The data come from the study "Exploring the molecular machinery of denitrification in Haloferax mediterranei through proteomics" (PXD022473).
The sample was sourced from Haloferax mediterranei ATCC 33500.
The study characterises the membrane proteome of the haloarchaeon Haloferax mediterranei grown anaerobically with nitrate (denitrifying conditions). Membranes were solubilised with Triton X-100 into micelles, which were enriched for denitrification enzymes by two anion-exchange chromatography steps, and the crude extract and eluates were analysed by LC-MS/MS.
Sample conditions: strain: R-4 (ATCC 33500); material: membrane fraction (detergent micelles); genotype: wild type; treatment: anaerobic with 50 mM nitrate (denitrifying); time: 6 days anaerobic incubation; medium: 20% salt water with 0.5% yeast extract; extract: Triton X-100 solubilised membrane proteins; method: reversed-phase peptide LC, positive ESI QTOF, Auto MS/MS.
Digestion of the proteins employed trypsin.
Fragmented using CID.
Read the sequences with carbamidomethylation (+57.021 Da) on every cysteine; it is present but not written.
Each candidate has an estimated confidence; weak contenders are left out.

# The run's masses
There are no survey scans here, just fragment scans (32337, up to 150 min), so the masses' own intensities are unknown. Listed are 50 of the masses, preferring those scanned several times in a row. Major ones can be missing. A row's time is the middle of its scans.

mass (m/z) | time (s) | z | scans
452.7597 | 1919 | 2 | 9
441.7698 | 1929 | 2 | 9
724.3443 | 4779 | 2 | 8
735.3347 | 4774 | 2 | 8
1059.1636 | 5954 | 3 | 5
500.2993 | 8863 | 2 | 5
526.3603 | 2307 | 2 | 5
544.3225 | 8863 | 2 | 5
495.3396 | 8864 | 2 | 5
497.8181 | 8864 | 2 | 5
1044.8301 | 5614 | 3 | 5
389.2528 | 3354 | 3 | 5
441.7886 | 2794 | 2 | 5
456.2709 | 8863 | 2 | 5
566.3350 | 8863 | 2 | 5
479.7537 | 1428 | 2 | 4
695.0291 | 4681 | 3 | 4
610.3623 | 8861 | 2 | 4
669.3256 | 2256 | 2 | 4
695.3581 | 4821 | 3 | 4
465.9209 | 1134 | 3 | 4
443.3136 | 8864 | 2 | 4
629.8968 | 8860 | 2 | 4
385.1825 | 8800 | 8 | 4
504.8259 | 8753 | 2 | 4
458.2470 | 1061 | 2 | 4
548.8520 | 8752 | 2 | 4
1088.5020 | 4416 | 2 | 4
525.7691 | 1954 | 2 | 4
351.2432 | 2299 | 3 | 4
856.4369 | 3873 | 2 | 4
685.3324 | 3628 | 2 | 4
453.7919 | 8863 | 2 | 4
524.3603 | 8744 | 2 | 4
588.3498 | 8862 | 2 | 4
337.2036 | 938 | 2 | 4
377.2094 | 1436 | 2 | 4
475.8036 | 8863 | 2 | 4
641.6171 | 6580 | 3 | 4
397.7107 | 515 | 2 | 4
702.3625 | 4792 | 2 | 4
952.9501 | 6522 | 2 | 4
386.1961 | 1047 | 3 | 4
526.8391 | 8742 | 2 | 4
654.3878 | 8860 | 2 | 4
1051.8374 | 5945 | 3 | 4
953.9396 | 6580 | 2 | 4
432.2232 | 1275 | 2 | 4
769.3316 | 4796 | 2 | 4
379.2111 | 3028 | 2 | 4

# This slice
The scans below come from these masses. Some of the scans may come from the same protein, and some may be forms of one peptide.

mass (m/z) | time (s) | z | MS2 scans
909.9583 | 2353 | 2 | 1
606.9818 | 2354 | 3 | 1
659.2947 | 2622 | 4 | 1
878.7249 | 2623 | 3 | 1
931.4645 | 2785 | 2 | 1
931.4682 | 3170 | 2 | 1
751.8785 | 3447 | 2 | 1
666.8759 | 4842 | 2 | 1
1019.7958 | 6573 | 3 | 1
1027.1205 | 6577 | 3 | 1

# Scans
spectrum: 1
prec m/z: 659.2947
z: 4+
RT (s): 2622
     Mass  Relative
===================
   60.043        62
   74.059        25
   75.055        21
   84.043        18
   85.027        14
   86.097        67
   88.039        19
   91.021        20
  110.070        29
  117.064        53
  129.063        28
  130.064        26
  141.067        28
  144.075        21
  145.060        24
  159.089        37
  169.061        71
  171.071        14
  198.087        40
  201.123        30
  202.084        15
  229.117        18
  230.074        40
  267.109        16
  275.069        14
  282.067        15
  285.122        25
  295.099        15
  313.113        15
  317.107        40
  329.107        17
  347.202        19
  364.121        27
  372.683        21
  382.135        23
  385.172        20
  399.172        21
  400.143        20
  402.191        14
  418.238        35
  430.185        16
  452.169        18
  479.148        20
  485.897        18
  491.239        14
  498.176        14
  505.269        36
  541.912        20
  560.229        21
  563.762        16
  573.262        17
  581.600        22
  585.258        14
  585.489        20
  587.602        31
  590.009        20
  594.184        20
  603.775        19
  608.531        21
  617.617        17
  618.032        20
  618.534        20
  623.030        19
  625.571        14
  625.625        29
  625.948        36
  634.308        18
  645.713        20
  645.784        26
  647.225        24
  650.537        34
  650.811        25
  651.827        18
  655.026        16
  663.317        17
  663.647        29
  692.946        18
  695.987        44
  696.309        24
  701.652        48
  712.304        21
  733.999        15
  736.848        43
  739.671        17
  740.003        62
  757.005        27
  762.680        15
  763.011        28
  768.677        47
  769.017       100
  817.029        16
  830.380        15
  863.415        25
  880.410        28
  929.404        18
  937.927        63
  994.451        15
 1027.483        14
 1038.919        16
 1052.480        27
Peaks accounted for:
347.202: y3 +ATR
418.238: y4 +A
505.269: y5 +S
634.308: y6 +E
863.415: y8 +TQ
650.811: y11²⁺ +HHY
736.848: y13²⁺ +TA
880.410: y15²⁺ +TW
937.927: y16²⁺ +D
625.625: y16³⁺
994.451: y17²⁺ +I
663.317: y17³⁺
701.652: y18³⁺ +D
739.671: y19³⁺ +N
768.677: y20³⁺ +S
647.225: b7
372.683: y7-H2O²⁺
573.262: y10-H2O²⁺
929.404: y16-NH3²⁺
169.061: b2-H2O
313.113: b4-H2O
400.143: b5-H2O
655.026: precursor-NH3⁴⁺
317.107: int. SND
74.059: imm. T
84.043: imm. E-H2O
86.097: imm. L/I
88.039: imm. D
110.070: imm. H
159.089: imm. W
663.647: y17³⁺ isotope
769.017: y20³⁺ isotope
Proposed peptide: EGGSSNDIDTWTAHHYTQESAATR (high)
Source protein: Uncharacterized protein (BM92_12045, M0IRM1)

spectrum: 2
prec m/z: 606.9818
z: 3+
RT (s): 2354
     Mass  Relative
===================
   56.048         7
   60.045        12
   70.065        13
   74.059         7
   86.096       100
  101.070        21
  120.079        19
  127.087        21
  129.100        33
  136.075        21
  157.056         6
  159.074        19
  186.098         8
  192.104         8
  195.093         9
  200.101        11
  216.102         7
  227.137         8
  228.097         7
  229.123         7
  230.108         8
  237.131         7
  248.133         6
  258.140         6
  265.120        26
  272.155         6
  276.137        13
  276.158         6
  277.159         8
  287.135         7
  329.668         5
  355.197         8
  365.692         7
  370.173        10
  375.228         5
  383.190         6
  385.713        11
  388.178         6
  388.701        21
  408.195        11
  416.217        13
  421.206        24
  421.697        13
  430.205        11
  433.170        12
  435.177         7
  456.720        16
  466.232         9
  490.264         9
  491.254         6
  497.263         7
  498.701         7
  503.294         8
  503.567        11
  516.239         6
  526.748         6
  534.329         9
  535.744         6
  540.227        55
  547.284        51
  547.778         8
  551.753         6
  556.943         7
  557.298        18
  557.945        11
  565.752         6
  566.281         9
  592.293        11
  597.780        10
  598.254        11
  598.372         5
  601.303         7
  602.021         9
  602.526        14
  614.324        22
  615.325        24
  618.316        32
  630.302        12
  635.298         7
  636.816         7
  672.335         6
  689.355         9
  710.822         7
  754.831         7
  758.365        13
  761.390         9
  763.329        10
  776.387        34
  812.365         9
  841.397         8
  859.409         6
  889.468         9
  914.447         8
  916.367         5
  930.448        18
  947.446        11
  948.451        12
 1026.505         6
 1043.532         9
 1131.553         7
Peaks accounted for:
74.059: y1²⁺ +K
490.264: y5
547.284: y6 +G
618.316: y7 +A
689.355: y8 +A
776.387: y9 +S
388.701: y9²⁺
889.468: y10 +I
630.302: b6
758.365: b7 +Q
859.409: b8 +T
430.205: b8²⁺
930.448: b9 +A
1043.532: b10 +I
601.303: b12²⁺ +SA
636.816: b13²⁺ +A
129.100: y1-H2O
416.217: y4-NH3
672.335: y8-NH3
841.397: b8-H2O
421.206: b8-H2O²⁺
421.697: b8-NH3²⁺
456.720: b9-H2O²⁺
1026.505: b10-NH3
592.293: b12-H2O²⁺
200.101: int. AAG
287.135: int. SAQ
388.178: int. SAQT
60.045: imm. S
86.096: imm. L/I
101.070: imm. Q
Proposed peptide: DKLDSAQTAISAAGGANTK (high)
Source protein: Uncharacterized protein (BM92_12045, M0IRM1)

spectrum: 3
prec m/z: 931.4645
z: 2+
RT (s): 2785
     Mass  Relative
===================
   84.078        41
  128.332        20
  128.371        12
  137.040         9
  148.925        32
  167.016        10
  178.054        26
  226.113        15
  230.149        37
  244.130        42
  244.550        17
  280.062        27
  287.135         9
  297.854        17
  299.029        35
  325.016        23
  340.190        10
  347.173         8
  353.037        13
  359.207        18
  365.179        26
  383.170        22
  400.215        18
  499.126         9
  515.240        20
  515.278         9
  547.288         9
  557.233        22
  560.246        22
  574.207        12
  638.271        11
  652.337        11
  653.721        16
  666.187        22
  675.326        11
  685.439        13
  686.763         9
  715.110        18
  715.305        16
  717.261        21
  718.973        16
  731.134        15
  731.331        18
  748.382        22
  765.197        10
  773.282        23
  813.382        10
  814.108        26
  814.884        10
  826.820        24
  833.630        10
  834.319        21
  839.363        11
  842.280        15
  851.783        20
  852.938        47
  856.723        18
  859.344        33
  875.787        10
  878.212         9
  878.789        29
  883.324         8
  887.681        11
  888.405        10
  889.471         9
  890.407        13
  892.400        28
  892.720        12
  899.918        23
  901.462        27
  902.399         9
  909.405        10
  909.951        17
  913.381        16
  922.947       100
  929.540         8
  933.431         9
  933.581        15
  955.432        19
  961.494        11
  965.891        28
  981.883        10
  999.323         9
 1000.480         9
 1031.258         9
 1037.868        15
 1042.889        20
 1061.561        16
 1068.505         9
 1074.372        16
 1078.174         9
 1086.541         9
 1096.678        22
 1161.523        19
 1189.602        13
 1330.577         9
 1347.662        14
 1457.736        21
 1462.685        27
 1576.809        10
Peaks accounted for:
547.288: y6
889.471: y10
1061.561: y12 +TA
1189.602: y13 +Q
1347.662: y15 +SA
1462.685: y16 +D
287.135: b2 +DK[Carbamyl]
400.215: b3 +L
515.240: b4 +D
902.399: b8
1086.541: b10 +AI
230.149: y2-H2O
955.432: b9-H2O
1068.505: b10-H2O
922.947: precursor-NH3²⁺
Proposed peptide: DK[Carbamyl]LDSAQTAISAAGGANTK (very low) / [Carbamyl]-DKLDSAQTAISAAGGANTK (very low)
Source protein: Uncharacterized protein (BM92_12045, M0IRM1), if the peptide is right

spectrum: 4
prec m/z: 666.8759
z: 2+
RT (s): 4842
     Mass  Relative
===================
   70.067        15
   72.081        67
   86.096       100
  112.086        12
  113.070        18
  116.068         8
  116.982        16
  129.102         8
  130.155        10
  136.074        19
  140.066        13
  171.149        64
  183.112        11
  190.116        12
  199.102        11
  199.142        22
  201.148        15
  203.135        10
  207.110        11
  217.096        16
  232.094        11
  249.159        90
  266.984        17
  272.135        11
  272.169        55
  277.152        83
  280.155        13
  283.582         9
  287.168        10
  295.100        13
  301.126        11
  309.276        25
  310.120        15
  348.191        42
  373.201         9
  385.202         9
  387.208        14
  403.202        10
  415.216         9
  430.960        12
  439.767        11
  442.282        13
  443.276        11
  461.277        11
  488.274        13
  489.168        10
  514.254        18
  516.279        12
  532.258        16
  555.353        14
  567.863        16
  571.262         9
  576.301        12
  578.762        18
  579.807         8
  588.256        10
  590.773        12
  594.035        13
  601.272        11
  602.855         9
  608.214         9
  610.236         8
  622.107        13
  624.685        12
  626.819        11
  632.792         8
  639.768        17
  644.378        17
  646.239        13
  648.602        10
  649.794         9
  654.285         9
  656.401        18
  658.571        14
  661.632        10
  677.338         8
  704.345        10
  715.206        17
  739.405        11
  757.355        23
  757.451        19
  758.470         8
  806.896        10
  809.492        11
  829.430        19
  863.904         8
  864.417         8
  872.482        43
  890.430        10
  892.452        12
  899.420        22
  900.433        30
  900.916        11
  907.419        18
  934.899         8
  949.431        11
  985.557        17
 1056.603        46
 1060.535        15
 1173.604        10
Peaks accounted for:
272.169: y2 +PR
442.282: y4 +GL
555.353: y5 +L
656.401: y6 +T
757.451: y7 +T
872.482: y8 +D
985.557: y9 +L
1056.603: y10 +A
277.152: b2 +LY
348.191: b3 +A
461.277: b4 +L
576.301: b5 +D
677.338: b6 +T
249.159: a2
70.067: imm. P
86.096: imm. L/I
112.086: imm. R-NH3
136.074: imm. Y
Proposed peptide: LYALDTTLGLPR (fairly high)
Source protein: YbhB/YbcL family Raf kinase inhibitor-like protein (E6P09_15270, A0A4P8PAN5)

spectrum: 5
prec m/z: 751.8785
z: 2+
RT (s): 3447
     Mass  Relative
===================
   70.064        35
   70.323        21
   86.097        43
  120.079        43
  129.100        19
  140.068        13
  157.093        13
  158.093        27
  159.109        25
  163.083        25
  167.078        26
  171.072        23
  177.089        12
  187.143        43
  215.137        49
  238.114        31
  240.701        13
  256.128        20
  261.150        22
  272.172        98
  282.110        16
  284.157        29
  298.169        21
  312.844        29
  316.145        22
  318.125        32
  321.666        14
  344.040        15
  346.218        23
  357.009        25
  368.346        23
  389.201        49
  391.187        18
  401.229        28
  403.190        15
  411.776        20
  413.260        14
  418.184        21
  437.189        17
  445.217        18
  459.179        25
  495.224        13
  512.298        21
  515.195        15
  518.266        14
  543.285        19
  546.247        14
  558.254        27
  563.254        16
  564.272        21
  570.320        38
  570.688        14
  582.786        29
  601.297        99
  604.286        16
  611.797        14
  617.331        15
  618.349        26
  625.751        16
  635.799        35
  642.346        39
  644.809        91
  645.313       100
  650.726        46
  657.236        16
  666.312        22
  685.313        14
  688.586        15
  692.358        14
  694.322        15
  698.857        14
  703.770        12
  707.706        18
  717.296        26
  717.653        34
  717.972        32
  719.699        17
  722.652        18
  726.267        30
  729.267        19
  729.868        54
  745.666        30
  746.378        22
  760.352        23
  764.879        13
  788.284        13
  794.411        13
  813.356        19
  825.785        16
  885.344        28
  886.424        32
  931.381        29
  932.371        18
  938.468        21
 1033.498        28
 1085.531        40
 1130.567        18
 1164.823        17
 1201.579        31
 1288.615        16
Peaks accounted for:
272.172: y2 +PR
642.346: y6
886.424: y8 +ED
1033.498: y9 +F
1201.579: y11 +PA
601.297: y11²⁺
1288.615: y12 +S
644.809: y12²⁺
215.137: b2 +LT
617.331: b6
746.378: b7 +E
158.093: y1-NH3
635.799: y12-H2O²⁺
284.157: b3-H2O
187.143: a2
256.128: int. SPA
70.064: imm. P
86.097: imm. L/I
120.079: imm. F
645.313: y12²⁺ isotope
Proposed peptide: LTSPAFEDGEAIPR (high)
Source protein: YbhB/YbcL family Raf kinase inhibitor-like protein (E6P09_15270, A0A4P8PAN5)

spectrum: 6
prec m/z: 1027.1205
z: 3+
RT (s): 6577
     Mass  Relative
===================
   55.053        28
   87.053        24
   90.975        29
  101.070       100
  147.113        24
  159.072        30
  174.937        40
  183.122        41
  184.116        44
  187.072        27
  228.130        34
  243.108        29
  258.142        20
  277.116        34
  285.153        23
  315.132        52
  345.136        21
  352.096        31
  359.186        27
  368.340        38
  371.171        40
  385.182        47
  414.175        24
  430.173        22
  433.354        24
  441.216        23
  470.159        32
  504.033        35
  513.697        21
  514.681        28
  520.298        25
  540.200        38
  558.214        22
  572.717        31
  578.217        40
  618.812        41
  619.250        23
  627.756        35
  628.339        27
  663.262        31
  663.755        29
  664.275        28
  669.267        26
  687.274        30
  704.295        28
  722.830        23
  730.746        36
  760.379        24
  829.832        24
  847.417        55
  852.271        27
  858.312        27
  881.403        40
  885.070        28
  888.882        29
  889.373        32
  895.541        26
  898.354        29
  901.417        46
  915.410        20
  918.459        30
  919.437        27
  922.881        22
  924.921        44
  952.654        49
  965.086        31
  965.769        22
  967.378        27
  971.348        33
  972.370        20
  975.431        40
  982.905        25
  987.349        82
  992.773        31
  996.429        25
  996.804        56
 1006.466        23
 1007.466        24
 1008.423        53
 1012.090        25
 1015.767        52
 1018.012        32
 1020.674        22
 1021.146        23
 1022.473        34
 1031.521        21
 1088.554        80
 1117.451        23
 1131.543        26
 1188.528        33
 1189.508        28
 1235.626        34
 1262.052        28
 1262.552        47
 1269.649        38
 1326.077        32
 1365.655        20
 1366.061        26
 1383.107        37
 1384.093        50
Peaks accounted for:
147.113: y1 +K
760.379: y7
847.417: y8 +S
918.459: y9 +A
1031.521: y10 +L
1088.554: y11 +G
1235.626: y12 +F
1188.528: y23²⁺
1262.052: y24²⁺ +F
1326.077: y25²⁺ +Q
1383.107: y26²⁺ +N
187.072: b2 +DA
315.132: b3 +Q
704.295: b6 +NQF
628.339: y6-H2O
901.417: y9-NH3
540.200: b5-NH3
687.274: b6-NH3
101.070: imm. Q
1262.552: y24²⁺ isotope
Proposed peptide: DAQNQFDNAVEAFEGGEFGLASNLAEDAK + a sodium ion in place of a proton (+21.982 Da) (site open) (low)
Source protein: Uncharacterized protein (BM92_12045, M0IRM1), if the peptide is right

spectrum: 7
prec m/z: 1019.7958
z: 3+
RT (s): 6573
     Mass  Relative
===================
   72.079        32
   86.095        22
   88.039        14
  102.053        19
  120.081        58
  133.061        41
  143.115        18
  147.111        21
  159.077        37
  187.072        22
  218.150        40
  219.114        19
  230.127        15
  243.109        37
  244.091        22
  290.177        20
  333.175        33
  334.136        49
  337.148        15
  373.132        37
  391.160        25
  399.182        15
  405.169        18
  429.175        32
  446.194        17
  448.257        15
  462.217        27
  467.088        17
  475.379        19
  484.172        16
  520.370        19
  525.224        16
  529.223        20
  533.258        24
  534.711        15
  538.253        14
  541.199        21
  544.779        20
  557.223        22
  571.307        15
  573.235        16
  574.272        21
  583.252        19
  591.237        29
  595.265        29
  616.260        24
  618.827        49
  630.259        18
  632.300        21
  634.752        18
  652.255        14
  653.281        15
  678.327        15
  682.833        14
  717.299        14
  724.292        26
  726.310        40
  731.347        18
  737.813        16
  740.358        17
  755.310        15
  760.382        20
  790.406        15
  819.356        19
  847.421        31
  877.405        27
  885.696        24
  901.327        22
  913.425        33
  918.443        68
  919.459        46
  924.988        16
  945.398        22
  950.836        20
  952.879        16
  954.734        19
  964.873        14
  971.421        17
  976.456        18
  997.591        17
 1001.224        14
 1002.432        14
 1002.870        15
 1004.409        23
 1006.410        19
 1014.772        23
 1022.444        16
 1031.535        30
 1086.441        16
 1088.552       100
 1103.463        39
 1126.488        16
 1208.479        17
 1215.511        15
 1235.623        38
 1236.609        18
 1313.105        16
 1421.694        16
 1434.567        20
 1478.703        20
Peaks accounted for:
147.111: y1 +K
218.150: y2 +A
333.175: y3 +D
462.217: y4 +E
533.258: y5 +A
760.382: y7 +NL
847.421: y8 +S
918.443: y9 +A
1031.535: y10 +L
1088.552: y11 +G
544.779: y11²⁺
1235.623: y12 +F
682.833: y13²⁺ +E
1421.694: y14 +G
1478.703: y15 +G
913.425: y18²⁺ +AFE
187.072: b2 +DA
429.175: b4 +QN
557.223: b5 +Q
1004.409: b9
1103.463: b10 +V
731.347: y15-NH3²⁺
1086.441: b10-NH3
1215.511: b11-NH3
88.039: a1
159.077: a2
244.091: int. EGG
334.136: int. FEG
373.132: int. EGGE
391.160: int. QFD
72.079: imm. V
86.095: imm. L/I
102.053: imm. E
120.081: imm. F
Proposed peptide: DAQNQFDNAVEAFEGGEFGLASNLAEDAK (high)
Source protein: Uncharacterized protein (BM92_12045, M0IRM1)

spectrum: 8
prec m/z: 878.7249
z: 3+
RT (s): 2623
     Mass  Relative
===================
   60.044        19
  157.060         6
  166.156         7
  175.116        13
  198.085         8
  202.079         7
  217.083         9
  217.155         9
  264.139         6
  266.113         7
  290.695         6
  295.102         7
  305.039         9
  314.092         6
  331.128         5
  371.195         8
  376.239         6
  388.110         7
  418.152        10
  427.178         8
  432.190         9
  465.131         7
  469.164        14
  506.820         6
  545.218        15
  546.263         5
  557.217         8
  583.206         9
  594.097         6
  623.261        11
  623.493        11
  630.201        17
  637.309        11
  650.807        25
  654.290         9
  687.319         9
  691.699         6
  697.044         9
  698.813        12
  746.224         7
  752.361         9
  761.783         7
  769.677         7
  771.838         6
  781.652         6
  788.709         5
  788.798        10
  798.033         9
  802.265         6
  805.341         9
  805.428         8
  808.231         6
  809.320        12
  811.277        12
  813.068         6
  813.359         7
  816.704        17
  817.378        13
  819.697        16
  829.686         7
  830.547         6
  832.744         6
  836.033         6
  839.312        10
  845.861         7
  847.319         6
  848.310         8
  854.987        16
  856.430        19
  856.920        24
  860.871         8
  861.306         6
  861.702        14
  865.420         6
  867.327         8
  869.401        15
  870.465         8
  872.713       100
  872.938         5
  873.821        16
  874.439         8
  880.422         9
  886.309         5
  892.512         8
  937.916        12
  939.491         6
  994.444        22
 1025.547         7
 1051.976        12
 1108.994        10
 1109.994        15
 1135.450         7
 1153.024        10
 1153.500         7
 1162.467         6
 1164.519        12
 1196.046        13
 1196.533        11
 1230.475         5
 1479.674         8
Same neutral mass as scan 1, in a different charge state and at about the same time. The peaks in common include that scan's y11²⁺, y15²⁺ and y16²⁺.
Peaks accounted for:
175.116: y1 +R
650.807: y11²⁺
880.422: y15²⁺
937.916: y16²⁺ +D
1051.976: y18²⁺ +DI
1108.994: y19²⁺ +N
1196.046: y21²⁺ +SS
331.128: b4
418.152: b5 +S
1162.467: b11
630.201: b7-NH3
1135.450: b21-H2O²⁺
872.713: precursor-H2O³⁺
60.044: imm. S
Proposed peptide: EGGSSNDIDTWTAHHYTQESAATR (fairly high)
Source protein: Uncharacterized protein (BM92_12045, M0IRM1)

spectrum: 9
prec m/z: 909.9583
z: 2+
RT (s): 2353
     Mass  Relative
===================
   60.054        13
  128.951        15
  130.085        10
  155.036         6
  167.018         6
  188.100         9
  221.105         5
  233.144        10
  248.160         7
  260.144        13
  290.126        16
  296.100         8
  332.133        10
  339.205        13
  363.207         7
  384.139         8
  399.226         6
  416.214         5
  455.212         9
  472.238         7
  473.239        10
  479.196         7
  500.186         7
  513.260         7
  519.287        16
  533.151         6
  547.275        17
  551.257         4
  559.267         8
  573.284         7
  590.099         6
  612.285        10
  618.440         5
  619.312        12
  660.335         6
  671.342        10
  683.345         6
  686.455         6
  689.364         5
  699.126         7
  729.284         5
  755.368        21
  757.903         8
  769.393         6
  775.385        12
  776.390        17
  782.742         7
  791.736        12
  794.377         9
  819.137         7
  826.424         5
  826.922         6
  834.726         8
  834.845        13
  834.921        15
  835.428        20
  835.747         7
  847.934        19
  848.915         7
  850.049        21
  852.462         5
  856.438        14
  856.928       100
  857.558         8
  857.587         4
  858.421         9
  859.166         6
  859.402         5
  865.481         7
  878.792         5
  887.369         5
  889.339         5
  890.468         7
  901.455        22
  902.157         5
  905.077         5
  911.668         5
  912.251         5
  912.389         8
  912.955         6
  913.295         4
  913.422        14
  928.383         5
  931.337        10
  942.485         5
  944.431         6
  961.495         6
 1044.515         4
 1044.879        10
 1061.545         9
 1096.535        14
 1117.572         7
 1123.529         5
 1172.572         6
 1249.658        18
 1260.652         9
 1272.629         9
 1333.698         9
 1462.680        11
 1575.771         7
The same neutral mass as scan 2, at another charge and at about the same time. The peaks in common include that scan's b8, y6, y8 and y9.
Peaks accounted for:
248.160: y2 +TK
547.275: y6
689.364: y8 +AA
776.390: y9 +S
1061.545: y12 +TAI
1260.652: y14 +AQ
1462.680: y16 +DS
1575.771: y17 +L
852.462: y18²⁺ +K
472.238: b4
559.267: b5 +S
859.402: b8 +AQT
1272.629: b13
130.085: y1-NH3
416.214: y4-NH3
473.239: y5-NH3
671.342: y8-H2O
942.485: y11-H2O
1044.515: y12-NH3
1172.572: y13-NH3
339.205: b3-H2O
455.212: b4-NH3
612.285: b6-H2O
913.422: b9-NH3
513.260: b10-H2O²⁺
901.455: precursor-NH3²⁺
Proposed peptide: DKLDSAQTAISAAGGANTK (fairly high)
Source protein: Uncharacterized protein (BM92_12045, M0IRM1)

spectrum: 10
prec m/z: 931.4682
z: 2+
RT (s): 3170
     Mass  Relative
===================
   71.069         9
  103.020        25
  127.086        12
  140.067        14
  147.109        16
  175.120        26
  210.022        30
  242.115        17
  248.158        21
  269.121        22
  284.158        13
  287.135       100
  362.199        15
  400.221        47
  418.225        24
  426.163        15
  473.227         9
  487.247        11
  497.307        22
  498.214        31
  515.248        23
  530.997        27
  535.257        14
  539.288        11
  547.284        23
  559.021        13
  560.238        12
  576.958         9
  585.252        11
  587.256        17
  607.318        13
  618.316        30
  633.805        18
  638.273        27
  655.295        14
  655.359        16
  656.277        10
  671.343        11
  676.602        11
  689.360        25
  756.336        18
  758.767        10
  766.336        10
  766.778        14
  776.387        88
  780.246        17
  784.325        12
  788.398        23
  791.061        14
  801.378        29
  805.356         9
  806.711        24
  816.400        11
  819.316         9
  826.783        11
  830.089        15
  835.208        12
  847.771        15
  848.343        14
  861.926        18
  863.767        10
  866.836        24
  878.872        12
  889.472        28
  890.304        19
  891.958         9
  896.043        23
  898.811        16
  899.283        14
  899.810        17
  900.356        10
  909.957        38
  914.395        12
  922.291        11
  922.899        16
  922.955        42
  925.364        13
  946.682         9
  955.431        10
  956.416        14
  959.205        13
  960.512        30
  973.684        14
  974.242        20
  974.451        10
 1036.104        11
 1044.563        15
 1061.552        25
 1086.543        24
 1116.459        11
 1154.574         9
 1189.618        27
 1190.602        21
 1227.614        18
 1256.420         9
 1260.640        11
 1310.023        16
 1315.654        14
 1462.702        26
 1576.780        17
Relative to scan 2, the neutral mass is about 43.00 Da heavier. The peaks in common include that scan's y6, y7, y8, y9 and y10. Shifted by that mass: that scan's b7 to 801.378, b10 to 1086.543.
Peaks accounted for:
248.158: y2 +TK
362.199: y3 +N
547.284: y6 +GGA
618.316: y7 +A
689.360: y8 +A
776.387: y9 +S
889.472: y10 +I
960.512: y11 +A
1061.552: y12 +T
1189.618: y13 +Q
1260.640: y14 +A
1462.702: y16 +DS
788.398: y17²⁺ +L
287.135: b2 +[Carbamyl]-DK
400.221: b3 +L
515.248: b4 +D
801.378: b7 +SAQ
1086.543: b10 +TAI
1315.654: b13 +SAA
473.227: y5-NH3
671.343: y8-H2O
269.121: b2-H2O
498.214: b4-NH3
585.252: b5-NH3
655.295: b6-H2O
656.277: b6-NH3
955.431: b9-H2O
956.416: b9-NH3
535.257: b10-NH3²⁺
487.247: a4
922.955: precursor-NH3²⁺
Proposed peptide: [Carbamyl]-DKLDSAQTAISAAGGANTK (medium) / DK[Carbamyl]LDSAQTAISAAGGANTK (very low)
Source protein: Uncharacterized protein (BM92_12045, M0IRM1)

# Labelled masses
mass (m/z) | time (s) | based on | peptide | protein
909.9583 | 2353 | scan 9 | DKLDSAQTAISAAGGANTK | Uncharacterized protein (M0IRM1)
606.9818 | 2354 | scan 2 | DKLDSAQTAISAAGGANTK | Uncharacterized protein (M0IRM1)
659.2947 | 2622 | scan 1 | EGGSSNDIDTWTAHHYTQESAATR | Uncharacterized protein (M0IRM1)
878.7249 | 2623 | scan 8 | EGGSSNDIDTWTAHHYTQESAATR | Uncharacterized protein (M0IRM1)
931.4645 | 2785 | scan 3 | DK[Carbamyl]LDSAQTAISAAGGANTK (only a guess) | Uncharacterized protein (M0IRM1), if the peptide is right
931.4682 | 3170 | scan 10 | [Carbamyl]-DKLDSAQTAISAAGGANTK (site uncertain) | Uncharacterized protein (M0IRM1)
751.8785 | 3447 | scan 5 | LTSPAFEDGEAIPR | YbhB/YbcL family Raf kinase inhibitor-like protein (A0A4P8PAN5)
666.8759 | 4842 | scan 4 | LYALDTTLGLPR | YbhB/YbcL family Raf kinase inhibitor-like protein (A0A4P8PAN5)
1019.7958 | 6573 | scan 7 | DAQNQFDNAVEAFEGGEFGLASNLAEDAK | Uncharacterized protein (M0IRM1)
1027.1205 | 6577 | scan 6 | DAQNQFDNAVEAFEGGEFGLASNLAEDAK with a sodium ion in place of a proton (+21.982 Da); the site is not settled (only a guess) | Uncharacterized protein (M0IRM1), if the peptide is right

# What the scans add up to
- Scans 1, 2, 7, 8, 9 and 10: 3 peptides of Uncharacterized protein (BM92_12045, M0IRM1). These scans cover residues 146-217 of its 264 residues. Scans 3 and 6 may belong here too.
- Scans 4 and 5: 2 peptides of YbhB/YbcL family Raf kinase inhibitor-like protein (E6P09_15270, A0A4P8PAN5). These scans cover residues 58-71 and 165-176 of its 203 residues.